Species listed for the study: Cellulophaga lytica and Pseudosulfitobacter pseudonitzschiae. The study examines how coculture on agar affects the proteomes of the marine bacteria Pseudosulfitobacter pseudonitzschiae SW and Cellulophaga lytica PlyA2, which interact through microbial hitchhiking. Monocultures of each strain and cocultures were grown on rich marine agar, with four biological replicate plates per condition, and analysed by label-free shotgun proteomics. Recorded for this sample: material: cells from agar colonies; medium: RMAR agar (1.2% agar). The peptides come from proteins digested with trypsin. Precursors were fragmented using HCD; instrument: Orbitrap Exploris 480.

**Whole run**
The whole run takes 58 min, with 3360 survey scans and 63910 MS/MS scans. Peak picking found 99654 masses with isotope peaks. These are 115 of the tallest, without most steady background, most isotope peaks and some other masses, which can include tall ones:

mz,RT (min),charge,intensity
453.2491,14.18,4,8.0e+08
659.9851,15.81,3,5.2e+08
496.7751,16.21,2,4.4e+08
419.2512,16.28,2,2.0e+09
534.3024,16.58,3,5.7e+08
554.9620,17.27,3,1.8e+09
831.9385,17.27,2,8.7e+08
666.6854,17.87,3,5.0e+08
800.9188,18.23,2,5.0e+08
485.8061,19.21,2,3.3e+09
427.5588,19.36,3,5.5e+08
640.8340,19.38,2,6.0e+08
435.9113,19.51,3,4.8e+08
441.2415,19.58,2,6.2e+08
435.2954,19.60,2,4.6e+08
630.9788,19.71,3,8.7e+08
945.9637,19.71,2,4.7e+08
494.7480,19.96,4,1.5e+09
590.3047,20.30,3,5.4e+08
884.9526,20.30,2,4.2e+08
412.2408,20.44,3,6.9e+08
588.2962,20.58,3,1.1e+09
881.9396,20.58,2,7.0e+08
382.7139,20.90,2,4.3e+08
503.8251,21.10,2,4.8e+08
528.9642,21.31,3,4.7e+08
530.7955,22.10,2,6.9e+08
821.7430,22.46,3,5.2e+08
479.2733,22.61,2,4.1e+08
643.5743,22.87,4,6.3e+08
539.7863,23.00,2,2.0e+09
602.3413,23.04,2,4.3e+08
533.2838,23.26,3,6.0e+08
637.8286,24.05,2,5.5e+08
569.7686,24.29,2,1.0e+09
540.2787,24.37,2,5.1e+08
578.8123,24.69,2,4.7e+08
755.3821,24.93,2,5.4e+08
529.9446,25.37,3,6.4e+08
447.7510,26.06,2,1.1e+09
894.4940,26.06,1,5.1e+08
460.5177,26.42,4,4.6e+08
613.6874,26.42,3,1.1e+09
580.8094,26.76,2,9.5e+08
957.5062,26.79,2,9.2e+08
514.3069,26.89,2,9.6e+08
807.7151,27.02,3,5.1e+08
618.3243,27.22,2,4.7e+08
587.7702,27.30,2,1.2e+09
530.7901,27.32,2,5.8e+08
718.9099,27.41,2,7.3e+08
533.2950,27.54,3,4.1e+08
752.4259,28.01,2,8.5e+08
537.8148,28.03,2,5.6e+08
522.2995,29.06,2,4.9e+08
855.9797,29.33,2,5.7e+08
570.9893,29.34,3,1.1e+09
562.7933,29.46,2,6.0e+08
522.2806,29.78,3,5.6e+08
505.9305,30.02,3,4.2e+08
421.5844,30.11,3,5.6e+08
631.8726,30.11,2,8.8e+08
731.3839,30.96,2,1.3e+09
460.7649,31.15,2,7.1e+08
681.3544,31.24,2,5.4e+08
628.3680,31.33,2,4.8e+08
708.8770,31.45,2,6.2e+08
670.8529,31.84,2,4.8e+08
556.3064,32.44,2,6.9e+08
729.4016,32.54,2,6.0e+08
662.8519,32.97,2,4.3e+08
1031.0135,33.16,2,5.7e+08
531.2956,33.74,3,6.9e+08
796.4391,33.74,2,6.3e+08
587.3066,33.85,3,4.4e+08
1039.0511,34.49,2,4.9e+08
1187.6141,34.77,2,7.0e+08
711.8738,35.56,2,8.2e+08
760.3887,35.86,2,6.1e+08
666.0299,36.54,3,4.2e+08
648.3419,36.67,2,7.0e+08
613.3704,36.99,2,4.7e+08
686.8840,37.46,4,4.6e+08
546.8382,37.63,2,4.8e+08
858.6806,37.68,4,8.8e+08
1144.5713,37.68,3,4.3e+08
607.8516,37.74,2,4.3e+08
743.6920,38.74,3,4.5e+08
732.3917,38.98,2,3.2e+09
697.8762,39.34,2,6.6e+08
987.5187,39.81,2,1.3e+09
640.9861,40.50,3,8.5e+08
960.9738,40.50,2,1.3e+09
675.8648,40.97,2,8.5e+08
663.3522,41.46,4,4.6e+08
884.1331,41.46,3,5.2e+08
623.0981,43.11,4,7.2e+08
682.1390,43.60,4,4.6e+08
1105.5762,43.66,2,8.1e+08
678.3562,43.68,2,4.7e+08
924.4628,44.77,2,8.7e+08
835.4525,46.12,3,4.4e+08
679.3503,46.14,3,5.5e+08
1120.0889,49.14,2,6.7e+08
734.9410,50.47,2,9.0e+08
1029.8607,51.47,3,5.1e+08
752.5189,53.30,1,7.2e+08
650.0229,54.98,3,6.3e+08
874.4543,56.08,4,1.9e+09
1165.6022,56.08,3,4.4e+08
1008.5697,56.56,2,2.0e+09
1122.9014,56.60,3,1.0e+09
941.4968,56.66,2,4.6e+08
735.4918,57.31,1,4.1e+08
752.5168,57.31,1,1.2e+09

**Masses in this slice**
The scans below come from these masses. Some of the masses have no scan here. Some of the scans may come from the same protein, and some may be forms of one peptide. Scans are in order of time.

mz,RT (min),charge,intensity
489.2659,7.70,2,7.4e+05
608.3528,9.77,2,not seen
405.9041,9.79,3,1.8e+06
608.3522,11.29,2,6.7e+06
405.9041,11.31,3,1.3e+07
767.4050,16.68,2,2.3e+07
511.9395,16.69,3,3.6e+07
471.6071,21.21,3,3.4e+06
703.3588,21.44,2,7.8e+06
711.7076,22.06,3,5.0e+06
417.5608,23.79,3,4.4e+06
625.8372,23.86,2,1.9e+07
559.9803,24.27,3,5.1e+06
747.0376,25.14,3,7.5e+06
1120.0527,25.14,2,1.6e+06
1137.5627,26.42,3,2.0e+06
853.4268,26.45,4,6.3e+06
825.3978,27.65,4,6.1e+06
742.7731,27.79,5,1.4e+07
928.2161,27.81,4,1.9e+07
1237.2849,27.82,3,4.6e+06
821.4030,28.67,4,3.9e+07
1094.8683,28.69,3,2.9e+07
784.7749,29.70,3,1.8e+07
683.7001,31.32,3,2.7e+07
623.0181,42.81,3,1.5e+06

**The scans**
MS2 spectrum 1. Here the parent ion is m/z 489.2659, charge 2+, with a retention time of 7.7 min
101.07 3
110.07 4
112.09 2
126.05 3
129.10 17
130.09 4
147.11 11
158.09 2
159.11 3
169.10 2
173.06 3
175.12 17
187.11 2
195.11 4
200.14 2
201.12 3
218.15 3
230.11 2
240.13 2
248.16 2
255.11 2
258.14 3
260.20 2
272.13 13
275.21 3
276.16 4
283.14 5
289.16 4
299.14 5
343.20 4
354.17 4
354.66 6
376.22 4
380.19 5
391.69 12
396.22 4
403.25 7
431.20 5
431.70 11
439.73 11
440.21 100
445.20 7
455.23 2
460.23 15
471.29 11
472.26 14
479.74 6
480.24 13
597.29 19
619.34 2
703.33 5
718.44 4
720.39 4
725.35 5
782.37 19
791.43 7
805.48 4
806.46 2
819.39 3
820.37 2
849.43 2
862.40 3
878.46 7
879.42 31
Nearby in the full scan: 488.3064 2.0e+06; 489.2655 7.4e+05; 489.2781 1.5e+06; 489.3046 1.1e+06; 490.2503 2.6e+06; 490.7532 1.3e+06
ID: VSATDKATGK
Confidence: fairly confident, 90%
From: Chaperone protein DnaK (dnaK, F0RAD4)
Fragment assignments: 147.11: y1 +K, 376.22: y4 +ATG, 619.34: y6 +DK, 720.39: y7 +T, 791.43: y8 +A, 396.22: y8++, 878.46: y9 +S, 439.73: y9++, 187.11: b2 +VS, 258.14: b3 +A, 129.10: y1-H2O, 130.09: y1-NH3, 169.10: b2-H2O, 240.13: b3-H2O, 159.11: a2

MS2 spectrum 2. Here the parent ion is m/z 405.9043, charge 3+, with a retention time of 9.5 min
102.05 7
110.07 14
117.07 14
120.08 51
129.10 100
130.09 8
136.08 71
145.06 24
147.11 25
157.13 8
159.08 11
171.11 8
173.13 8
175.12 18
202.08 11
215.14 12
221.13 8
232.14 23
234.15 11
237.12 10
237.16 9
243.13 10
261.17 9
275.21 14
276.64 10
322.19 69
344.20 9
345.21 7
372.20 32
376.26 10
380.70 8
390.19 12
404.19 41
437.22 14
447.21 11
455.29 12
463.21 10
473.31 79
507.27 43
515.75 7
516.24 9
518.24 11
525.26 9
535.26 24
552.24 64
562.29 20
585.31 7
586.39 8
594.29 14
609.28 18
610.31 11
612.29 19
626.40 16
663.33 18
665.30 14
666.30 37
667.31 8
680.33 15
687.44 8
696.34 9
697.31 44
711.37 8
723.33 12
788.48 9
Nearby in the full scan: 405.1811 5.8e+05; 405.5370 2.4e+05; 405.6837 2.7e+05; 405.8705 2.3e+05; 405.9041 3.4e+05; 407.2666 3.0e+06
ID: IEANTTIPTKK
Confidence: confident, 99%
From: Chaperone protein DnaK (dnaK, F0RAD4)
Fragment assignments: 147.11: y1 +K, 275.21: y2 +K, 376.26: y3 +T, 473.31: y4 +P, 237.16: y4++, 586.39: y5 +I, 687.44: y6 +T, 788.48: y7 +T, 243.13: b2 +IE, 129.10: y1-H2O, 130.09: y1-NH3, 455.29: y4-H2O, 612.29: b6-H2O, 215.14: a2, 102.05: imm. E

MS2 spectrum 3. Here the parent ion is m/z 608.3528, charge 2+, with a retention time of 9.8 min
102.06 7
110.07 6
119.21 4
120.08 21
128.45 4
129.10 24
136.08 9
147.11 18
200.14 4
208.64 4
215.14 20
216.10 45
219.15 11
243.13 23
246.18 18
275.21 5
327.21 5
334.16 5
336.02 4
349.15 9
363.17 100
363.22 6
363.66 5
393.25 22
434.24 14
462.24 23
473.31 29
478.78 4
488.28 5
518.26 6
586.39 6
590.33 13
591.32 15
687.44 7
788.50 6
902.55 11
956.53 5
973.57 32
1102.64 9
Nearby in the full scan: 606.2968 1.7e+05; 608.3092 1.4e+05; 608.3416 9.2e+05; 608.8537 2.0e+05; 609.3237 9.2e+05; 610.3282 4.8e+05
The same neutral mass as scan 2, at another charge and at about the same time. Recurring here: scan 2's b2, y1, y2, y4, y5 and y6.
ID: IEANTTIPTKK
Confidence: confident, 99%
From: Chaperone protein DnaK (dnaK, F0RAD4)
Fragment assignments: 147.11: y1 +K, 275.21: y2 +K, 473.31: y4 +PT, 586.39: y5 +I, 687.44: y6 +T, 788.50: y7 +T, 973.57: y9 +AN, 243.13: b2 +IE, 129.10: y1-H2O, 956.53: y9-NH3, 478.78: y9-NH3++, 215.14: a2, 102.06: imm. E

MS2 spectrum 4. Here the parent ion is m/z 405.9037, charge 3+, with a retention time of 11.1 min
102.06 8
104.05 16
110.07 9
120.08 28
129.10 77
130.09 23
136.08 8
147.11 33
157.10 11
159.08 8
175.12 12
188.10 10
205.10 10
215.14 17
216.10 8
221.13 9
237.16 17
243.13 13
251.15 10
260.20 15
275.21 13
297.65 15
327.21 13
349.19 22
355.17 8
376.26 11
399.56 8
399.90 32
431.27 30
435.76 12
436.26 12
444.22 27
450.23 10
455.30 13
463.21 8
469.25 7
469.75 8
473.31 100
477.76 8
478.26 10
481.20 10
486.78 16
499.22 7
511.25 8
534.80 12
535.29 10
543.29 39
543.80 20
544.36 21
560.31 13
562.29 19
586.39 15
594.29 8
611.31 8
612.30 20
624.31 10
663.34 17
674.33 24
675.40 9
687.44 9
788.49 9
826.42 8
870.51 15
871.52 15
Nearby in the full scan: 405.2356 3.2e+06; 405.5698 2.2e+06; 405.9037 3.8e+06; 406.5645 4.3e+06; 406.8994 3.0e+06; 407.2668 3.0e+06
The same neutral mass as scan 3, in a different charge state. The peaks in common include that scan's b2, y1, y2, y4, y5, y6 and y7.
ID: IEANTTIPTKK
Confidence: confident, 99%
From: Chaperone protein DnaK (dnaK, F0RAD4)
Fragment assignments: 147.11: y1 +K, 275.21: y2 +K, 376.26: y3 +T, 473.31: y4 +P, 237.16: y4++, 586.39: y5 +I, 687.44: y6 +T, 788.49: y7 +T, 243.13: b2 +IE, 129.10: y1-H2O, 130.09: y1-NH3, 455.30: y4-H2O, 543.29: y10-NH3++, 511.25: b5-H2O, 612.30: b6-H2O, 215.14: a2, 399.90: parent-H2O+++, 102.06: imm. E

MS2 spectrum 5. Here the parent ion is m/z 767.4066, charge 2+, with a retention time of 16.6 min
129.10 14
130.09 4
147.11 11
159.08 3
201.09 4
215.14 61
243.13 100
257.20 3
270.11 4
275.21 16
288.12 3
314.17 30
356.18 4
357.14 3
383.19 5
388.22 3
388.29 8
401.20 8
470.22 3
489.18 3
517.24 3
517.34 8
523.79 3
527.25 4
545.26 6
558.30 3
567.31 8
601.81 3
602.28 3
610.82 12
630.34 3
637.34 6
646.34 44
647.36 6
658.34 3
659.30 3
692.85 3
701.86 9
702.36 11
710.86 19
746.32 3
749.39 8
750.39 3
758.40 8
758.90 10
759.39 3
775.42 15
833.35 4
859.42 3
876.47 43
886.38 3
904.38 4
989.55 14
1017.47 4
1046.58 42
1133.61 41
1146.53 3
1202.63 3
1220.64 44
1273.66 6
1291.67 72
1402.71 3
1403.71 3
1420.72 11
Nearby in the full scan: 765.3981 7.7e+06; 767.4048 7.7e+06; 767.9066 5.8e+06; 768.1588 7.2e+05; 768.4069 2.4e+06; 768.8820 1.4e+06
ID: IEASSGLTEEEIKK
Confidence: confident, 99%
From: Chaperone protein DnaK (dnaK, F0RAD4)
Fragment assignments: 147.11: y1 +K, 275.21: y2 +K, 388.29: y3 +I, 775.42: y6 +EEE, 876.47: y7 +T, 989.55: y8 +L, 1046.58: y9 +G, 523.79: y9++, 1133.61: y10 +S, 567.31: y10++, 1220.64: y11 +S, 610.82: y11++, 1291.67: y12 +A, 646.34: y12++, 1420.72: y13 +E, 710.86: y13++, 243.13: b2 +IE, 314.17: b3 +A, 401.20: b4 +S, 545.26: b6 +SG, 658.34: b7 +L, 759.39: b8 +T, 1017.47: b10 +EE, 1146.53: b11 +E, 129.10: y1-H2O, 130.09: y1-NH3, 257.20: y2-H2O, 558.30: y10-H2O++, 1202.63: y11-H2O, 601.81: y11-H2O++, 1273.66: y12-H2O, 637.34: y12-H2O++, 1402.71: y13-H2O, 701.86: y13-H2O++, 383.19: b4-H2O, 470.22: b5-H2O, 527.25: b6-H2O, 215.14: a2, 630.34: a7, 758.40: parent-H2O++, 159.08: int(AS), 201.09: int(EA), 270.11: int(EAS-H2O), 288.12: int(EAS), 489.18: int(TEEE), 702.36: y13-H2O++ isotope, 758.90: parent-H2O++ isotope, 1403.71: y13-H2O isotope

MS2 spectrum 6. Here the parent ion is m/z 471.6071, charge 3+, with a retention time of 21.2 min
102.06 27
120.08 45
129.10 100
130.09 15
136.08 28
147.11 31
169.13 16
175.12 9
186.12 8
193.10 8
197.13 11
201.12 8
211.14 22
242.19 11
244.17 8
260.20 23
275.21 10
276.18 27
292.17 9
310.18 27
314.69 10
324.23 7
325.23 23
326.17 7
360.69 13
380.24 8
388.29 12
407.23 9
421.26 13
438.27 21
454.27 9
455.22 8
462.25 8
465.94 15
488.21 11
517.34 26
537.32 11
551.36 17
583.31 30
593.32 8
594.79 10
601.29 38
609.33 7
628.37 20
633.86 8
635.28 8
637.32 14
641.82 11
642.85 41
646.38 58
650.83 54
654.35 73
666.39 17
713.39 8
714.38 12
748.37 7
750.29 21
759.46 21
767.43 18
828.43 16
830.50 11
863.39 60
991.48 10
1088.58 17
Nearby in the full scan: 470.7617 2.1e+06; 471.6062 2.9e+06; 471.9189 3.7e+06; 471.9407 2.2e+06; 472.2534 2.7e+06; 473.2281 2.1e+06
ID: KPVEEALEELKK
Confidence: confident, 99%
From: Chaperone protein DnaK (dnaK, F0RAD4)
Fragment assignments: 147.11: y1 +K, 275.21: y2 +K, 388.29: y3 +L, 517.34: y4 +E, 646.38: y5 +E, 759.46: y6 +L, 380.24: y6++, 830.50: y7 +A, 1088.58: y9 +EE, 642.85: y11++ +PV, 454.27: b4, 583.31: b5 +E, 654.35: b6 +A, 767.43: b7 +L, 633.86: b11++, 129.10: y1-H2O, 130.09: y1-NH3, 628.37: y5-H2O, 314.69: y5-H2O++, 407.23: y7-NH3++, 637.32: b6-NH3, 465.94: parent-NH3+++, 326.17: int(PVE), 102.06: imm. E
Apparently also in the isolation window: IDRTDFDIKYK (3+, m/z 471.92): 310.18: y2, 438.27: y3, 551.36: y4, 601.29: b5, 666.39: y5, 748.37: b6, 863.39: b7

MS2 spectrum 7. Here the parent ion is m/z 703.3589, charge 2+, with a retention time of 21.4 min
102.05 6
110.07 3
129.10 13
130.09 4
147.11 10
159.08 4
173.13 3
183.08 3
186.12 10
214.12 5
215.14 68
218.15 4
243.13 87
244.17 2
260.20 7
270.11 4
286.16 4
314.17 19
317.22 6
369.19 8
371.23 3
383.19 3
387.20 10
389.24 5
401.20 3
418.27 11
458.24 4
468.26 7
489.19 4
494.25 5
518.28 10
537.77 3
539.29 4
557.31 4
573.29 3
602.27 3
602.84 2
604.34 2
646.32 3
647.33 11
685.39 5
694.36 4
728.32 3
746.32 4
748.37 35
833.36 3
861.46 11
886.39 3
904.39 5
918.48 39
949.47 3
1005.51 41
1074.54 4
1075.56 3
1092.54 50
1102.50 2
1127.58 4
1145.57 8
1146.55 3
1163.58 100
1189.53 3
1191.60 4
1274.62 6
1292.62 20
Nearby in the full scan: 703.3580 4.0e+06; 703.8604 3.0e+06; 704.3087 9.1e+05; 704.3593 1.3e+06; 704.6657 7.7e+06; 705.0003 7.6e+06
Compared with scan 5, the neutral mass is about 128.10 Da lighter. Shared peaks include that scan's b2, b3, b4 and y1. Moved by the same mass: that scan's y3 to 260.20 (y2 here), y6 to 647.33 (y5 here), y7 to 748.37 (y6 here), y8 to 861.46 (y7 here), y9 to 918.48 (y8 here).
ID: IEASSGLTEEEIK
Confidence: confident, 99%
From: Chaperone protein DnaK (dnaK, F0RAD4)
Fragment assignments: 147.11: y1 +K, 260.20: y2 +I, 389.24: y3 +E, 518.28: y4 +E, 647.33: y5 +E, 748.37: y6 +T, 861.46: y7 +L, 918.48: y8 +G, 1005.51: y9 +S, 1092.54: y10 +S, 1163.58: y11 +A, 1292.62: y12 +E, 243.13: b2 +IE, 314.17: b3 +A, 401.20: b4 +S, 129.10: y1-H2O, 130.09: y1-NH3, 371.23: y3-H2O, 494.25: y9-H2O++, 1074.54: y10-H2O, 537.77: y10-H2O++, 1145.57: y11-H2O, 1146.55: y11-NH3, 573.29: y11-H2O++, 1274.62: y12-H2O, 383.19: b4-H2O, 215.14: a2, 694.36: parent-H2O++, 159.08: int(AS), 489.19: int(TEEE), 102.05: imm. E

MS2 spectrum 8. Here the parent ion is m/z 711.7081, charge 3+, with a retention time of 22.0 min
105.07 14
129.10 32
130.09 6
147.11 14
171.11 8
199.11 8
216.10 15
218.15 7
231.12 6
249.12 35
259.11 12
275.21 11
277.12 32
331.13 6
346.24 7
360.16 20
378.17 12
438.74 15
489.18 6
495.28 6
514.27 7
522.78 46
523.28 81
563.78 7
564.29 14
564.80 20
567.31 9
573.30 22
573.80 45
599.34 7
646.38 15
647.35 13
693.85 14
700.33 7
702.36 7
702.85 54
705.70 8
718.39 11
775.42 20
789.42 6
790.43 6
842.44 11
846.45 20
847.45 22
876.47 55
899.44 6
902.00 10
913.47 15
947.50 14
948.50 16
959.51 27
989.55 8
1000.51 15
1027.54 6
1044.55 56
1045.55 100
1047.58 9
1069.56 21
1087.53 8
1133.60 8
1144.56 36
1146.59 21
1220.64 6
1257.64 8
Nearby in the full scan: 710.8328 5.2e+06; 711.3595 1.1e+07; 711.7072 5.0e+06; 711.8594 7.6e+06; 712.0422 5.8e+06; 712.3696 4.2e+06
Relative to scan 5, this peptide measures about 599.30 Da heavier. Recurring here: scan 5's y1, y2, y6, y7, y8, y10, y10++ and y11. Shifted by that mass: scan 5's b2 to 842.44 (b7 here), b3 to 913.47 (b8 here), b4 to 1000.51 (b9 here), b6 to 1144.56 (b11 here), b7 to 1257.64 (b12 here).
ID: SQDIRIEASSGLTEEEIKK
Confidence: confident, 99%
From: Chaperone protein DnaK (dnaK, F0RAD4)
Fragment assignments: 147.11: y1 +K, 275.21: y2 +K, 646.38: y5 +EEI, 775.42: y6 +E, 876.47: y7 +T, 438.74: y7++, 989.55: y8 +L, 495.28: y8++, 1133.60: y10 +SG, 567.31: y10++, 1220.64: y11 +S, 902.00: y16++, 959.51: y17++ +D, 216.10: b2 +SQ, 331.13: b3 +D, 842.44: b7, 913.47: b8 +A, 1000.51: b9 +S, 1087.53: b10 +S, 1144.56: b11 +G, 1257.64: b12 +L, 129.10: y1-H2O, 130.09: y1-NH3, 563.78: b11-H2O++, 705.70: parent-H2O+++, 489.18: int(TEEE)
Apparently also in the isolation window: EFTPTGAAWDKAK (2+, m/z 711.36): 218.15: y2, 277.12: b2, 346.24: y3, 378.17: b3, 647.35: y5, 718.39: y6, 789.42: y7, 846.45: y8, 947.50: y9, 1044.55: y10

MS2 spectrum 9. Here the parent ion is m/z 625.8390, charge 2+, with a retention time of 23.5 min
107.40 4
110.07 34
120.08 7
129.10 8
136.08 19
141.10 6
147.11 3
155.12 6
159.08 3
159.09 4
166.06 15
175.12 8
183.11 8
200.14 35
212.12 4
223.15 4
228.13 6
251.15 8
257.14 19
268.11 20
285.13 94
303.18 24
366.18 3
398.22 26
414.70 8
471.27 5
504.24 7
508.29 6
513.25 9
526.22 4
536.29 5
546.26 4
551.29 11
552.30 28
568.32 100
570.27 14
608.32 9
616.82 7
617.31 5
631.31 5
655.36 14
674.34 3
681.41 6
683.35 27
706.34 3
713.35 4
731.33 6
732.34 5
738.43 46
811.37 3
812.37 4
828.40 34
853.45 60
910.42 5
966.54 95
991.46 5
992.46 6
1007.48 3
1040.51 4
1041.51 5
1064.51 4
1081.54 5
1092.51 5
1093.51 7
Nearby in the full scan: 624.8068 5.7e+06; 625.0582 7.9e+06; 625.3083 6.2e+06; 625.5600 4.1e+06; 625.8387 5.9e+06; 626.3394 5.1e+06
ID: FHLDGIPPAQR
Confidence: confident, 99%
From: Chaperone protein DnaK (dnaK, F0RAD4)
Fragment assignments: 175.12: y1 +R, 303.18: y2 +Q, 471.27: y4 +PA, 568.32: y5 +P, 681.41: y6 +I, 738.43: y7 +G, 853.45: y8 +D, 966.54: y9 +L, 552.30: y10++ +H, 285.13: b2 +FH, 398.22: b3 +L, 513.25: b4 +D, 570.27: b5 +G, 683.35: b6 +I, 551.29: y5-NH3, 257.14: a2, 655.36: a6, 223.15: int(HL-CO), 251.15: int(HL), 110.07: imm. H, 120.08: imm. F
Apparently also in the isolation window: NLDAYNNHIVLHTYPGQQDQR (4+, m/z 624.81): 228.13: b2, 546.26: y4, 828.40: y7, 991.46: y8, 1092.51: y9

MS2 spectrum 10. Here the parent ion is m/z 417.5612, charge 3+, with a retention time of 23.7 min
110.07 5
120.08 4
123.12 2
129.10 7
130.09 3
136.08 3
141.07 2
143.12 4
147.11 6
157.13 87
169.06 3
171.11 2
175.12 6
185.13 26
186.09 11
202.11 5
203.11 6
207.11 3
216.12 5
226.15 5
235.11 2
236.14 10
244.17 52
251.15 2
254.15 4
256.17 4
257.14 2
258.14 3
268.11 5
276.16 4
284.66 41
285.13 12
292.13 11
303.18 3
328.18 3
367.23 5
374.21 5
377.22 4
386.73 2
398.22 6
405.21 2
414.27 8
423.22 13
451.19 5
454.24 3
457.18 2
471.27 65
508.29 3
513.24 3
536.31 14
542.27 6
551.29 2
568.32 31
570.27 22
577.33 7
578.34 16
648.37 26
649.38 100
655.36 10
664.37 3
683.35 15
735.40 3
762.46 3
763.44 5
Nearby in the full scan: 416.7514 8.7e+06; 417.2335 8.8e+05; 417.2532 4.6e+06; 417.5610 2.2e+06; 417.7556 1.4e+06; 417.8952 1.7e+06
The same neutral mass as scan 9, in a different charge state and at about the same time. Recurring here: that scan's b3, b4, b5, b6, y1, y2, y4 and y5.
ID: FHLDGIPPAQR
Confidence: confident, 99%
From: Chaperone protein DnaK (dnaK, F0RAD4)
Fragment assignments: 175.12: y1 +R, 303.18: y2 +Q, 374.21: y3 +A, 471.27: y4 +P, 236.14: y4++, 568.32: y5 +P, 284.66: y5++, 285.13: b2 +FH, 398.22: b3 +L, 513.24: b4 +D, 570.27: b5 +G, 683.35: b6 +I, 454.24: y4-NH3, 551.29: y5-NH3, 257.14: a2, 542.27: a5, 655.36: a6, 110.07: imm. H, 120.08: imm. F
Apparently also in the isolation window: AIAYGLPK (2+, m/z 416.75): 147.11: y1, 185.13: b2, 244.17: y2, 256.17: b3, 414.27: y4, 577.33: y5, 648.37: y6

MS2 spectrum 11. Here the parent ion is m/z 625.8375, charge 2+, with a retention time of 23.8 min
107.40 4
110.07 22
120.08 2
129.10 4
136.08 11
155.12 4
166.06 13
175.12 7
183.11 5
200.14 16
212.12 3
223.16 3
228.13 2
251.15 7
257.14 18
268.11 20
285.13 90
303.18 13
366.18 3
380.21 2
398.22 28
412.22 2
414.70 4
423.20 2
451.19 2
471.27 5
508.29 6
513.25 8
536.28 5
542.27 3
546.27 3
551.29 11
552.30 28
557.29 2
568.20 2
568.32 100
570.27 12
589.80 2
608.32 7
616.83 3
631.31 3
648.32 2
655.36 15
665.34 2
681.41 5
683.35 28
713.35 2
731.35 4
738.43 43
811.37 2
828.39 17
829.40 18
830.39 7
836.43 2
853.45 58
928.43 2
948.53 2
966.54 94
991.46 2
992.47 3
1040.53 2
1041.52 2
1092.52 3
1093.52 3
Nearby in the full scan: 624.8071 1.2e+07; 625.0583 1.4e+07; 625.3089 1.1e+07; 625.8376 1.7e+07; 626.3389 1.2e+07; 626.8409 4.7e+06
The same neutral mass as scan 10, in a different charge state and at about the same time. Shared peaks include that scan's b3, b4, b5, b6, y1, y2, y4 and y5.
ID: FHLDGIPPAQR
Confidence: confident, 99%
From: Chaperone protein DnaK (dnaK, F0RAD4)
Fragment assignments: 175.12: y1 +R, 303.18: y2 +Q, 471.27: y4 +PA, 568.32: y5 +P, 681.41: y6 +I, 738.43: y7 +G, 853.45: y8 +D, 966.54: y9 +L, 552.30: y10++ +H, 285.13: b2 +FH, 398.22: b3 +L, 513.25: b4 +D, 570.27: b5 +G, 683.35: b6 +I, 551.29: y5-NH3, 836.43: y8-NH3, 948.53: y9-H2O, 380.21: b3-H2O, 665.34: b6-H2O, 257.14: a2, 542.27: a5, 655.36: a6, 616.83: parent-H2O++, 223.16: int(HL-CO), 251.15: int(HL), 366.18: int(HLD), 423.20: int(HLDG), 110.07: imm. H, 120.08: imm. F
Apparently also in the isolation window: NLDAYNNHIVLHTYPGQQDQR (4+, m/z 624.81): 228.13: b2, 546.27: y4, 731.35: y6, 828.39: y7, 991.46: y8

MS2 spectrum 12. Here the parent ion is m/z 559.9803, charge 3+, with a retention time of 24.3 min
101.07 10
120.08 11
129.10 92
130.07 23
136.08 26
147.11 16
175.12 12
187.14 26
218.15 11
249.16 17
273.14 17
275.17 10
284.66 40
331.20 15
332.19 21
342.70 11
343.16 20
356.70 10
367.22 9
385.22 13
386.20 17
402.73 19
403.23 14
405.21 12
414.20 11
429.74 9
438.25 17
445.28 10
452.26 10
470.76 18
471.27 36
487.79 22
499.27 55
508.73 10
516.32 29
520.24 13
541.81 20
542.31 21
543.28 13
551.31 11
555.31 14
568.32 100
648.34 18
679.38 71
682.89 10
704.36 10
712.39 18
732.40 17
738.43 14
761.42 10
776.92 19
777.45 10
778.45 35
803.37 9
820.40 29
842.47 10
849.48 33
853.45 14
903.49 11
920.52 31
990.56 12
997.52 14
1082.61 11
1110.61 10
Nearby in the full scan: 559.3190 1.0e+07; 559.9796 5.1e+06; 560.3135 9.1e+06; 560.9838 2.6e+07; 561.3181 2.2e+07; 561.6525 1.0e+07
Compared with scan 9, the neutral mass is about 427.26 Da heavier. Recurring here: scan 9's y1, y4, y5, y7 and y8. Shifted by that mass: scan 9's b2 to 712.39 (b6 here), b5 to 997.52 (b9 here), b6 to 1110.61 (b10 here).
ID: TIGRFHLDGIPPAQR
Confidence: confident, 99%
From: Chaperone protein DnaK (dnaK, F0RAD4)
Fragment assignments: 175.12: y1 +R, 471.27: y4 +PAQ, 568.32: y5 +P, 284.66: y5++, 738.43: y7 +GI, 853.45: y8 +D, 732.40: y13++, 712.39: b6, 356.70: b6++, 470.76: b8++ +LD, 997.52: b9 +G, 499.27: b9++, 1110.61: b10 +I, 679.38: b13-H2O++, 187.14: a2, 1082.61: a10, 101.07: imm. Q, 120.08: imm. F

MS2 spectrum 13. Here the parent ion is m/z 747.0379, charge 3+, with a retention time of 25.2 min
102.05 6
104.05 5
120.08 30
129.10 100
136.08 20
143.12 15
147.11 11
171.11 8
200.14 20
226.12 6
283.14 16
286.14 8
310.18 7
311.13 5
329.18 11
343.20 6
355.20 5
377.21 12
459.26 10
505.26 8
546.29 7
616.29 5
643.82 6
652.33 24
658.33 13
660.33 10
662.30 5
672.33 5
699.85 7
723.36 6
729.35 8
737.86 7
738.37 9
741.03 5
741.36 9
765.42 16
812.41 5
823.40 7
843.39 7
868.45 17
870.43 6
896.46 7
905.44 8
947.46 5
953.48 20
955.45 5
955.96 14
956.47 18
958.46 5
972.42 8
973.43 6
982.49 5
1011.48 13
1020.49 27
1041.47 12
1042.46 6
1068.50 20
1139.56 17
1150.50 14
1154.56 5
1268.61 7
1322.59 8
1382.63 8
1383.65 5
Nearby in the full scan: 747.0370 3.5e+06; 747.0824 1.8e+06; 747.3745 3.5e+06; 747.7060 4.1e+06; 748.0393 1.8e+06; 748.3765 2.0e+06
ID: AKETADKLNEADGMIFQTEK
Confidence: confident, 99%
From: Chaperone protein DnaK (dnaK, F0RAD4)
Fragment assignments: 147.11: y1 +K, 377.21: y3 +TE, 505.26: y4 +Q, 652.33: y5 +F, 765.42: y6 +I, 896.46: y7 +M, 953.48: y8 +G, 1068.50: y9 +D, 1382.63: y12 +NEA, 812.41: y14++ +KL, 905.44: y16++ +AD, 955.96: y17++ +T, 1020.49: y18++ +E, 723.36: y19+++ +K, 200.14: b2 +AK, 329.18: b3 +E, 616.29: b6 +TAD, 643.82: b12++, 672.33: b13++ +G, 737.86: b14++ +M, 982.49: b18++, 129.10: y1-H2O, 947.46: y17-NH3++, 1011.48: y18-H2O++, 1154.56: b11-NH3, 1268.61: b12-H2O, 741.03: parent-H2O+++, 741.36: parent-NH3+++, 102.05: imm. E, 104.05: imm. M, 120.08: imm. F, 956.47: y17++ isotope

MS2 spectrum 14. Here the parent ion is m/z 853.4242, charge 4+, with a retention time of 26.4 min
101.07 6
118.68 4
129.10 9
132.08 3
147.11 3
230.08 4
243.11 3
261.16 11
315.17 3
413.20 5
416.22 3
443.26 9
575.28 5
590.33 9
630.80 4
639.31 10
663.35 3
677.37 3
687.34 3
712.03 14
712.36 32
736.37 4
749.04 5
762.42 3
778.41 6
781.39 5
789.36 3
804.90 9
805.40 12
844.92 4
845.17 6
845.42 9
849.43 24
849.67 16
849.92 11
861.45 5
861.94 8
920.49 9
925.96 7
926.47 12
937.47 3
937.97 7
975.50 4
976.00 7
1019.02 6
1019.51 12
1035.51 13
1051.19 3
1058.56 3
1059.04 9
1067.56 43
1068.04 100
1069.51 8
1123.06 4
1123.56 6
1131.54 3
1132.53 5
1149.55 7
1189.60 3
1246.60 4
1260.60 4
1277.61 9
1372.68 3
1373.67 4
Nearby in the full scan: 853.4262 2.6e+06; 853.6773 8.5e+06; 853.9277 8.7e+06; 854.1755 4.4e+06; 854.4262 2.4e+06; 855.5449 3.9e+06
ID: KSQVFSTAADNQPSVEIHVLQGERPMANDNK
Confidence: confident, 99%
From: Chaperone protein DnaK (dnaK, F0RAD4)
Fragment assignments: 147.11: y1 +K, 261.16: y2 +N, 789.36: y7, 1131.54: y10 +GER, 1372.68: y12 +LQ, 736.37: y13++ +V, 804.90: y14++ +H, 861.45: y15++ +I, 925.96: y16++ +E, 975.50: y17++ +V, 1019.02: y18++ +S, 1067.56: y19++ +P, 712.03: y19+++, 443.26: b4, 590.33: b5 +F, 677.37: b6 +S, 778.41: b7 +T, 920.49: b9 +AA, 1035.51: b10 +D, 1149.55: b11 +N, 575.28: b11++, 1277.61: b12 +Q, 639.31: b12++, 845.42: b16++, 129.10: y1-H2O, 1059.04: y19-NH3++, 1123.06: y20-NH3++, 416.22: b8-H2O++, 1132.53: b11-NH3, 1260.60: b12-NH3, 630.80: b12-NH3++, 1068.04: b20-NH3++, 230.08: int(DN), 243.11: int(NQ), 315.17: int(SQV), 413.20: int(PSVE), 663.35: int(PSVEIH), 101.07: imm. Q, 712.36: y19+++ isotope, 805.40: y14++ isotope, 861.94: y15++ isotope, 926.47: y16++ isotope, 976.00: y17++ isotope, 1019.51: y18++ isotope, 1123.56: y20-NH3++ isotope, 1373.67: y12 isotope

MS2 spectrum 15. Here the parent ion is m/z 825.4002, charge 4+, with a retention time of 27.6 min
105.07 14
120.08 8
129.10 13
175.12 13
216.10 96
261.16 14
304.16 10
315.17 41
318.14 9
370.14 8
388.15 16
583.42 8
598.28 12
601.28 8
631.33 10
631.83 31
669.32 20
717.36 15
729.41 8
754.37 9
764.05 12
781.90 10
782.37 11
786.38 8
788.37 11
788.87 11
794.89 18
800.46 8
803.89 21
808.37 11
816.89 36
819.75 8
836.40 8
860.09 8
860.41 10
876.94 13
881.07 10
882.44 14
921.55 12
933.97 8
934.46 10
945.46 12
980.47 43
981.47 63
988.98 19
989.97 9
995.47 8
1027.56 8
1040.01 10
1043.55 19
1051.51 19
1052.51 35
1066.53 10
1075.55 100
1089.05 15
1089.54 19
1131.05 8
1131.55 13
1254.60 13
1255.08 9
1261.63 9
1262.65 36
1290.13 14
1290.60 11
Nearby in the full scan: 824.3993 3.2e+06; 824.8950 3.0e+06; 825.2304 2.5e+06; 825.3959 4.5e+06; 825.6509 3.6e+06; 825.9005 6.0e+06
ID: SQVFSTAADNQPSVEIHVLQGERPM[Oxidation]ANDNK
Confidence: fairly confident, 90%
From: Chaperone protein DnaK (dnaK, F0RAD4)
Fragment assignments: 261.16: y2 +NK, 933.97: y16++, 1075.55: y19++ +PSV, 717.36: y19+++, 836.40: y22+++ +DNQ, 860.09: y23+++ +A, 995.47: y27+++, 216.10: b2 +SQ, 315.17: b3 +V, 1051.51: b29+++, 129.10: y1-H2O, 803.89: y14-H2O++, 1066.53: y19-H2O++, 1131.05: y20-NH3++, 120.08: imm. F, 1131.55: y20-NH3++ isotope

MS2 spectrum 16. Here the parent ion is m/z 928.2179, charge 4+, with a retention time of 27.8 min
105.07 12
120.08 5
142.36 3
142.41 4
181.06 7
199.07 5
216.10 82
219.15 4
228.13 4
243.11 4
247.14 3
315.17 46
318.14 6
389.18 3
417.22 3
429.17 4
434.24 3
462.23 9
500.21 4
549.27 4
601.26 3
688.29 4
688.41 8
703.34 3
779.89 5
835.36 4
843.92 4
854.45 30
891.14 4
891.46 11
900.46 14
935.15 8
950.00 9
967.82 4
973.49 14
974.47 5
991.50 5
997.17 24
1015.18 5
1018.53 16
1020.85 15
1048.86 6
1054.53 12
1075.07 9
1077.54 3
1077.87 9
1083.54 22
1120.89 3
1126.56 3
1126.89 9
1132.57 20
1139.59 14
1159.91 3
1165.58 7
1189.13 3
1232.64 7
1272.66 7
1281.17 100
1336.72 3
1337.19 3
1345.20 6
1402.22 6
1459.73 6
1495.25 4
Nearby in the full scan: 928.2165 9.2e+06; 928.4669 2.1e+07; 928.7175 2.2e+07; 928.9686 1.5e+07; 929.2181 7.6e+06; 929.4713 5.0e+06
Compared with scan 15, this peptide measures about 411.27 Da heavier. Shared peaks include that scan's b2 and b3. Moved by the same mass, divided by the ion's charge: that scan's y16++ to 1139.59 (y20++ here), y19++ to 1281.17 (y23++ here), y19+++ to 854.45 (y23+++ here), y22+++ to 973.49 (y26+++ here), y23+++ to 997.17 (y27+++ here).
ID: SQVFSTAADNQPSVEIHVLQGERPMANDNKTIGR
Confidence: confident, 99%
From: Chaperone protein DnaK (dnaK, F0RAD4)
Fragment assignments: 688.41: y6, 779.89: y14++, 843.92: y15++ +Q, 900.46: y16++ +L, 950.00: y17++ +V, 1018.53: y18++ +H, 1075.07: y19++ +I, 1139.59: y20++ +E, 1189.13: y21++ +V, 1232.64: y22++ +S, 1281.17: y23++ +P, 854.45: y23+++, 1345.20: y24++ +Q, 1402.22: y25++ +N, 935.15: y25+++, 1459.73: y26++ +D, 973.49: y26+++, 1495.25: y27++ +A, 997.17: y27+++, 1020.85: y28+++ +A, 1054.53: y29+++ +T, 1083.54: y30+++ +S, 1132.57: y31+++ +F, 1165.58: y32+++ +V, 216.10: b2 +SQ, 315.17: b3 +V, 462.23: b4 +F, 549.27: b5 +S, 891.46: y16-H2O++, 1272.66: y23-NH3++, 199.07: b2-NH3, 703.34: b7-H2O, 434.24: a4, 219.15: int(VF-CO), 228.13: int(QV), 243.11: int(NQ), 247.14: int(VF), 429.17: int(ADNQ), 120.08: imm. F

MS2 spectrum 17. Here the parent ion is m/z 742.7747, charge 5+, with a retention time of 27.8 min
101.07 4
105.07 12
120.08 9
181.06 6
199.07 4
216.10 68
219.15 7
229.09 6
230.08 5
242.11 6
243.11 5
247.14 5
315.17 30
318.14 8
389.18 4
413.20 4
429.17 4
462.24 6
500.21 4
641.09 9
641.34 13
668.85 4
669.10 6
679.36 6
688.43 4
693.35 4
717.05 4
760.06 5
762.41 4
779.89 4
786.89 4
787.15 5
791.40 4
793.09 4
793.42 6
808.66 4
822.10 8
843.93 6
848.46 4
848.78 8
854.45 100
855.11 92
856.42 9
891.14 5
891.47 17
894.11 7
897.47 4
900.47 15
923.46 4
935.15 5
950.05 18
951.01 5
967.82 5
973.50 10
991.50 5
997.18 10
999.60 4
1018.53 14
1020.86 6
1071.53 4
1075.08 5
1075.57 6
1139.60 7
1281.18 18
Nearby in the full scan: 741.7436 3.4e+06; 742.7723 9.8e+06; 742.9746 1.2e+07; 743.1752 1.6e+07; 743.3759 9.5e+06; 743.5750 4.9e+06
Same neutral mass as scan 16, in a different charge state and at about the same time. The peaks in common include that scan's y19++, y20++, y23++, y23+++, y25+++, y26+++, y27+++ and y28+++.
ID: SQVFSTAADNQPSVEIHVLQGERPMANDNKTIGR
Confidence: fairly confident, 90%
From: Chaperone protein DnaK (dnaK, F0RAD4)
Fragment assignments: 779.89: y14++, 843.93: y15++ +Q, 900.47: y16++ +L, 1018.53: y18++ +HV, 679.36: y18+++, 1075.08: y19++ +I, 717.05: y19+++, 1139.60: y20++ +E, 760.06: y20+++, 793.09: y21+++ +V, 822.10: y22+++ +S, 1281.18: y23++ +P, 854.45: y23+++, 935.15: y25+++ +NQ, 973.50: y26+++ +D, 997.18: y27+++ +A, 1020.86: y28+++ +A, 216.10: b2 +SQ, 315.17: b3 +V, 462.24: b4 +F, 891.47: y16-H2O++, 199.07: b2-NH3, 219.15: int(VF-CO), 243.11: int(NQ), 247.14: int(VF), 413.20: int(PSVE), 429.17: int(ADNQ), 101.07: imm. Q, 120.08: imm. F, 793.42: y21+++ isotope

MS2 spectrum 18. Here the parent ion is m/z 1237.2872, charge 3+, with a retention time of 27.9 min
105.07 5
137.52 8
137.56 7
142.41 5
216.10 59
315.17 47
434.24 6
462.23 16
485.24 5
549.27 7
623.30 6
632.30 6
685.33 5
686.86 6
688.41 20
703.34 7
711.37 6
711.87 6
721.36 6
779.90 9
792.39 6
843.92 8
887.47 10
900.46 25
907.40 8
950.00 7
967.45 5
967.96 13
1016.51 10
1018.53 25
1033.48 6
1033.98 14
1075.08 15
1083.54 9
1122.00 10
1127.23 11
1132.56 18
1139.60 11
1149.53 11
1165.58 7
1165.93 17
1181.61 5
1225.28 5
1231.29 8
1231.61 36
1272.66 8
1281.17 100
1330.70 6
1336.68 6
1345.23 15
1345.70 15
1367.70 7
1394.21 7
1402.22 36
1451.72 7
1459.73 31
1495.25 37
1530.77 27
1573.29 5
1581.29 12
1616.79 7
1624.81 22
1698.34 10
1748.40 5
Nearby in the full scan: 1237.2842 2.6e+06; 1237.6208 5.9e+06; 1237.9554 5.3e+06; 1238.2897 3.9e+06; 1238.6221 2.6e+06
Same neutral mass as scan 17, at another charge and at about the same time. Recurring here: scan 17's b4, y14++, y15++, y16++, y18++, y19++, y20++ and y23++.
ID: SQVFSTAADNQPSVEIHVLQGERPMANDNKTIGR
Confidence: confident, 99%
From: Chaperone protein DnaK (dnaK, F0RAD4)
Fragment assignments: 688.41: y6, 686.86: y12++, 779.90: y14++ +GE, 843.92: y15++ +Q, 900.46: y16++ +L, 950.00: y17++ +V, 1018.53: y18++ +H, 1075.08: y19++ +I, 1139.60: y20++ +E, 1281.17: y23++ +PSV, 1402.22: y25++ +NQ, 1459.73: y26++ +D, 1495.25: y27++ +A, 1530.77: y28++ +A, 1581.29: y29++ +T, 1624.81: y30++ +S, 1698.34: y31++ +F, 1132.56: y31+++, 216.10: b2 +SQ, 315.17: b3 +V, 462.23: b4 +F, 549.27: b5 +S, 721.36: b7 +TA, 792.39: b8 +A, 907.40: b9 +D, 1149.53: b11 +NQ, 1272.66: y23-NH3++, 1336.68: y24-NH3++, 632.30: b6-H2O, 703.34: b7-H2O, 434.24: a4, 1231.29: parent-H2O+++, 1231.61: parent-NH3+++

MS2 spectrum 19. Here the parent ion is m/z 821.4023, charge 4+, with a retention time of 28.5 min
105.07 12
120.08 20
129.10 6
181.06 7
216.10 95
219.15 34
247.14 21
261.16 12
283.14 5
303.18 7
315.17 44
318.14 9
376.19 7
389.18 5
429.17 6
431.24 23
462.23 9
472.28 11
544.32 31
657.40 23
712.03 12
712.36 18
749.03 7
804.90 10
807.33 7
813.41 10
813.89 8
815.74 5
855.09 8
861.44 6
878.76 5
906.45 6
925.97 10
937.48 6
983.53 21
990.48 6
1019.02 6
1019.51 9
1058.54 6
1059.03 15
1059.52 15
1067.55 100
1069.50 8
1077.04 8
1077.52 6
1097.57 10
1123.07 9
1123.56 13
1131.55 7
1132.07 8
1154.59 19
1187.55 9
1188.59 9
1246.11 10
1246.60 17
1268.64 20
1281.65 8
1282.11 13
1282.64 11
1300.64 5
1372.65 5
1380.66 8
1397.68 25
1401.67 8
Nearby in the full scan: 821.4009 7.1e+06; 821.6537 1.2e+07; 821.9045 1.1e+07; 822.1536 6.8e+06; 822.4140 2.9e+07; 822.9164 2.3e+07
Against scan 15, this peptide measures about 15.99 Da lighter. The peaks in common include scan 15's b2, b3 and y2. Shifted by that mass, divided by the ion's charge: that scan's y16++ to 925.97, y19++ to 1067.55, y19+++ to 712.03.
ID: SQVFSTAADNQPSVEIHVLQGERPMANDNK
Confidence: fairly confident, 90%
From: Chaperone protein DnaK (dnaK, F0RAD4)
Fragment assignments: 261.16: y2 +NK, 376.19: y3 +D, 804.90: y14++, 861.44: y15++ +I, 925.97: y16++ +E, 1019.02: y18++ +SV, 1067.55: y19++ +P, 712.03: y19+++, 1188.59: y21++ +NQ, 1246.11: y22++ +D, 216.10: b2 +SQ, 315.17: b3 +V, 462.23: b4 +F, 129.10: y1-H2O, 1058.54: y19-H2O++, 1059.03: y19-NH3++, 1123.07: y20-NH3++, 219.15: int(VF-CO), 247.14: int(VF), 429.17: int(ADNQ), 120.08: imm. F, 712.36: y19+++ isotope, 1019.51: y18++ isotope, 1246.60: y22++ isotope

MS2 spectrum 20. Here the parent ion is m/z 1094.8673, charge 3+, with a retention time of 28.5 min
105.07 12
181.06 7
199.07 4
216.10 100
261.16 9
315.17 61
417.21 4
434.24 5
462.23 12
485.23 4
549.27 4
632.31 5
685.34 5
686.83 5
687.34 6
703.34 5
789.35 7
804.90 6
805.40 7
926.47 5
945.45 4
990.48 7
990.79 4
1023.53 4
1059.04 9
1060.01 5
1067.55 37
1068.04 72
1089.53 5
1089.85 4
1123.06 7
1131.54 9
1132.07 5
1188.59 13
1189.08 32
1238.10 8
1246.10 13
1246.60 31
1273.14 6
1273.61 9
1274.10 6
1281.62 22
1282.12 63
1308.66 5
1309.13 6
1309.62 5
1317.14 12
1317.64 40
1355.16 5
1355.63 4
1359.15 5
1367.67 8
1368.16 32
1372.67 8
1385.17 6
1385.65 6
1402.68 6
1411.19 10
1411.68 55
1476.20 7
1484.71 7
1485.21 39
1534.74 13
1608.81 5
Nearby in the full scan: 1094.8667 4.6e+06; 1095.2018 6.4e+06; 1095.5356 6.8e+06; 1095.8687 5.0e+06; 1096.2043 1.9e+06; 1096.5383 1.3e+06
The same neutral mass as scan 19, at another charge and at about the same time. Recurring here: scan 19's b2, b3, b4, y2, y14++, y19++, y21++ and y22++.
ID: SQVFSTAADNQPSVEIHVLQGERPMANDNK
Confidence: confident, 99%
From: Chaperone protein DnaK (dnaK, F0RAD4)
Fragment assignments: 261.16: y2 +NK, 789.35: y7, 945.45: y8 +R, 1131.54: y10 +GE, 1372.67: y12 +LQ, 686.83: y12++, 1608.81: y14 +HV, 804.90: y14++, 1067.55: y19++, 1188.59: y21++ +NQ, 1246.10: y22++ +D, 1281.62: y23++ +A, 1317.14: y24++ +A, 1367.67: y25++ +T, 1411.19: y26++ +S, 1484.71: y27++ +F, 216.10: b2 +SQ, 315.17: b3 +V, 462.23: b4 +F, 549.27: b5 +S, 1355.63: y12-NH3, 1059.04: y19-NH3++, 1123.06: y20-NH3++, 1359.15: y25-NH3++, 1402.68: y26-NH3++, 1476.20: y27-NH3++, 199.07: b2-NH3, 632.31: b6-H2O, 703.34: b7-H2O, 1068.04: b20-NH3++, 434.24: a4, 687.34: y12++ isotope, 805.40: y14++ isotope, 1246.60: y22++ isotope, 1282.12: y23++ isotope

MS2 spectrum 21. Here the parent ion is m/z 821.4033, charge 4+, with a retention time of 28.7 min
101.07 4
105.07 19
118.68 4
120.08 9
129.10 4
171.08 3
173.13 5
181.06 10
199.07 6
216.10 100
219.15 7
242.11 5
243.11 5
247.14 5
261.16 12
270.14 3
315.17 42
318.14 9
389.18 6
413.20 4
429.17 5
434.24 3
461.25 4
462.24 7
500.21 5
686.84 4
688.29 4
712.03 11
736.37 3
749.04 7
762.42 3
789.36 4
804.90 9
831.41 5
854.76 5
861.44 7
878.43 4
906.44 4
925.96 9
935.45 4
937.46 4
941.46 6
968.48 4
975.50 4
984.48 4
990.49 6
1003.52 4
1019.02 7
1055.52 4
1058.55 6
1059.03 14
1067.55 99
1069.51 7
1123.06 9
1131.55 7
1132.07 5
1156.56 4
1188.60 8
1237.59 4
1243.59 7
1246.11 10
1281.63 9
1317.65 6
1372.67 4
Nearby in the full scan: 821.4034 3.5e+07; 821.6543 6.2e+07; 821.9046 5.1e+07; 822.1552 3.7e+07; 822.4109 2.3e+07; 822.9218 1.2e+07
Same precursor as scan 19 and at about the same time. The peaks in common include that scan's y14++, y15++, y16++, y18++, y19++, y19+++, y21++ and y22++.
ID: SQVFSTAADNQPSVEIHVLQGERPMANDNK
Confidence: confident, 99%
From: Chaperone protein DnaK (dnaK, F0RAD4)
Fragment assignments: 261.16: y2 +NK, 789.36: y7, 1372.67: y12, 686.84: y12++, 736.37: y13++ +V, 804.90: y14++ +H, 861.44: y15++ +I, 925.96: y16++ +E, 975.50: y17++ +V, 1019.02: y18++ +S, 1067.55: y19++ +P, 712.03: y19+++, 1188.60: y21++ +NQ, 1246.11: y22++ +D, 1281.63: y23++ +A, 854.76: y23+++, 878.43: y24+++ +A, 216.10: b2 +SQ, 315.17: b3 +V, 462.24: b4 +F, 906.44: b17++, 129.10: y1-H2O, 1058.55: y19-H2O++, 1059.03: y19-NH3++, 1123.06: y20-NH3++, 1237.59: y22-NH3++, 199.07: b2-NH3, 1003.52: b19-H2O++, 434.24: a4, 219.15: int(VF-CO), 243.11: int(NQ), 247.14: int(VF), 413.20: int(PSVE), 429.17: int(ADNQ), 101.07: imm. Q, 120.08: imm. F

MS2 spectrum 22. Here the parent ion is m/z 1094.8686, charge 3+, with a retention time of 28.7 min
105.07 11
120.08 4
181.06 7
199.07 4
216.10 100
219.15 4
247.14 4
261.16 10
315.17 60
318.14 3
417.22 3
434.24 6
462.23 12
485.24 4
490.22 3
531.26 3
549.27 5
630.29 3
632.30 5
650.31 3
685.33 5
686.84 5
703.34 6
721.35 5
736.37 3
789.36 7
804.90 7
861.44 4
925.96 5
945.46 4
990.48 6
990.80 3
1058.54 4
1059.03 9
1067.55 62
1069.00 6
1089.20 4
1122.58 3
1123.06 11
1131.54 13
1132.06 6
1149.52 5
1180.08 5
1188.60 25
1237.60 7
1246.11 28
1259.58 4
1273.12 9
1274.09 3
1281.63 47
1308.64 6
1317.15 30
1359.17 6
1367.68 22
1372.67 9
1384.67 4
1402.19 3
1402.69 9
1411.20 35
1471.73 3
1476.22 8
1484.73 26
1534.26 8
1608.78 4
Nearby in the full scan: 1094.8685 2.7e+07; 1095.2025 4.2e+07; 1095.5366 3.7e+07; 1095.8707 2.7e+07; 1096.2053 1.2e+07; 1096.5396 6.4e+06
Same neutral mass as scan 21, at another charge and at about the same time. The peaks in common include scan 21's y13++, y14++, y15++, y16++, y19++, y21++, y22++ and y23++.
ID: SQVFSTAADNQPSVEIHVLQGERPMANDNK
Confidence: confident, 99%
From: Chaperone protein DnaK (dnaK, F0RAD4)
Fragment assignments: 261.16: y2 +NK, 490.22: y4 +ND, 789.36: y7 +PMA, 945.46: y8 +R, 1259.58: y11 +QGE, 630.29: y11++, 1372.67: y12 +L, 686.84: y12++, 1471.73: y13 +V, 736.37: y13++, 1608.78: y14 +H, 804.90: y14++, 861.44: y15++ +I, 925.96: y16++ +E, 1067.55: y19++ +PSV, 1188.60: y21++ +NQ, 1246.11: y22++ +D, 1281.63: y23++ +A, 1317.15: y24++ +A, 1367.68: y25++ +T, 1411.20: y26++ +S, 1484.73: y27++ +F, 1534.26: y28++ +V, 216.10: b2 +SQ, 315.17: b3 +V, 462.23: b4 +F, 549.27: b5 +S, 650.31: b6 +T, 721.35: b7 +A, 1149.52: b11, 1058.54: y19-H2O++, 1059.03: y19-NH3++, 1122.58: y20-H2O++, 1123.06: y20-NH3++, 1180.08: y21-NH3++, 1237.60: y22-NH3++, 1273.12: y23-NH3++, 199.07: b2-NH3, 531.26: b5-H2O, 632.30: b6-H2O, 703.34: b7-H2O, 434.24: a4, 1089.20: parent-NH3+++, 219.15: int(VF-CO), 247.14: int(VF), 120.08: imm. F

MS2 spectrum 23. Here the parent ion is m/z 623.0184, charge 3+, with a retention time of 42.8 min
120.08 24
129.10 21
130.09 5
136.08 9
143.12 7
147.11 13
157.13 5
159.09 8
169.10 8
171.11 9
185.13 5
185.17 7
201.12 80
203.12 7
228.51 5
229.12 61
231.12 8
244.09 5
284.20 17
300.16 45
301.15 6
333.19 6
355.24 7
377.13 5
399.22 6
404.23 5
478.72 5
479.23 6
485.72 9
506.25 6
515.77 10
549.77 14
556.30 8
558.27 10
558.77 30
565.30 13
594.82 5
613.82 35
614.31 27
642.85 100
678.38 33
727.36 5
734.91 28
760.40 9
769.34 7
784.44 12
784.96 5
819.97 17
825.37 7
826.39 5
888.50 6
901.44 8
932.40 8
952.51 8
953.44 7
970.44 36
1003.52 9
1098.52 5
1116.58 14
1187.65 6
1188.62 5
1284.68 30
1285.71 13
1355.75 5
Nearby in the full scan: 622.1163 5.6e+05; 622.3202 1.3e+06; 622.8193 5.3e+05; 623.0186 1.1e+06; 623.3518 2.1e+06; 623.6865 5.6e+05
ID: DLAVIAPALDKINEAWK
Confidence: confident, 99%
From: Chaperone protein DnaK (dnaK, F0RAD4)
Fragment assignments: 147.11: y1 +K, 333.19: y2 +W, 404.23: y3 +A, 760.40: y6 +INE, 888.50: y7 +K, 1003.52: y8 +D, 1116.58: y9 +L, 1187.65: y10 +A, 1284.68: y11 +P, 642.85: y11++, 1355.75: y12 +A, 678.38: y12++, 734.91: y13++ +I, 784.44: y14++ +V, 819.97: y15++ +A, 229.12: b2 +DL, 300.16: b3 +A, 399.22: b4 +V, 129.10: y1-H2O, 130.09: y1-NH3, 201.12: a2, 143.12: int(AV-CO), 157.13: int(LA-CO), 169.10: int(AP), 171.11: int(AV), 185.13: int(LA), 244.09: int(NE), 284.20: int(LAV), 355.24: int(AVIA), 159.09: imm. W

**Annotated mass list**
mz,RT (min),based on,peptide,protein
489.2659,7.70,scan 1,VSATDKATGK,dnaK
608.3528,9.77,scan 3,IEANTTIPTKK,dnaK
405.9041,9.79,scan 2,IEANTTIPTKK,dnaK
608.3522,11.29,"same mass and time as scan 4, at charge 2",IEANTTIPTKK,dnaK
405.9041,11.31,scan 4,IEANTTIPTKK,dnaK
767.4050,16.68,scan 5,IEASSGLTEEEIKK,dnaK
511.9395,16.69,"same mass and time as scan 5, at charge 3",IEASSGLTEEEIKK,dnaK
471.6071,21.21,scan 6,KPVEEALEELKK,dnaK
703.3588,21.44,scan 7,IEASSGLTEEEIK,dnaK
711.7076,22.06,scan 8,SQDIRIEASSGLTEEEIKK,dnaK
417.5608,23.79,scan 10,FHLDGIPPAQR,dnaK
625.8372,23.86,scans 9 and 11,FHLDGIPPAQR,dnaK
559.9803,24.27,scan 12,TIGRFHLDGIPPAQR,dnaK
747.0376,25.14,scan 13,AKETADKLNEADGMIFQTEK,dnaK
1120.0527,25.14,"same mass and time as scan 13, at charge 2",AKETADKLNEADGMIFQTEK,dnaK
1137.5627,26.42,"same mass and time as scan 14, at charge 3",KSQVFSTAADNQPSVEIHVLQGERPMANDNK,dnaK
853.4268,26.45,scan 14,KSQVFSTAADNQPSVEIHVLQGERPMANDNK,dnaK
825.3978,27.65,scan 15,SQVFSTAADNQPSVEIHVLQGERPM[Oxidation]ANDNK,dnaK
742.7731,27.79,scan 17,SQVFSTAADNQPSVEIHVLQGERPMANDNKTIGR,dnaK
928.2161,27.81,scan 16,SQVFSTAADNQPSVEIHVLQGERPMANDNKTIGR,dnaK
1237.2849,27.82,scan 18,SQVFSTAADNQPSVEIHVLQGERPMANDNKTIGR,dnaK
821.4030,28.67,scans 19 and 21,SQVFSTAADNQPSVEIHVLQGERPMANDNK,dnaK
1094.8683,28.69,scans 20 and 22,SQVFSTAADNQPSVEIHVLQGERPMANDNK,dnaK
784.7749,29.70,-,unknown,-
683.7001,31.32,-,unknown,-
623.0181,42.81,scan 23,DLAVIAPALDKINEAWK,dnaK

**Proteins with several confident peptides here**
- Scans 1, 2, 3, 4, 5, 6, 7, 8, 9, 10, 11, 12, 13, 14, 15, 16, 17, 18, 19, 20, 21, 22 and 23: 13 peptides of Chaperone protein DnaK (dnaK, F0RAD4). These scans cover residues 406-461, 480-508, 523-542, 557-568 and 574-590 of its 634 residues.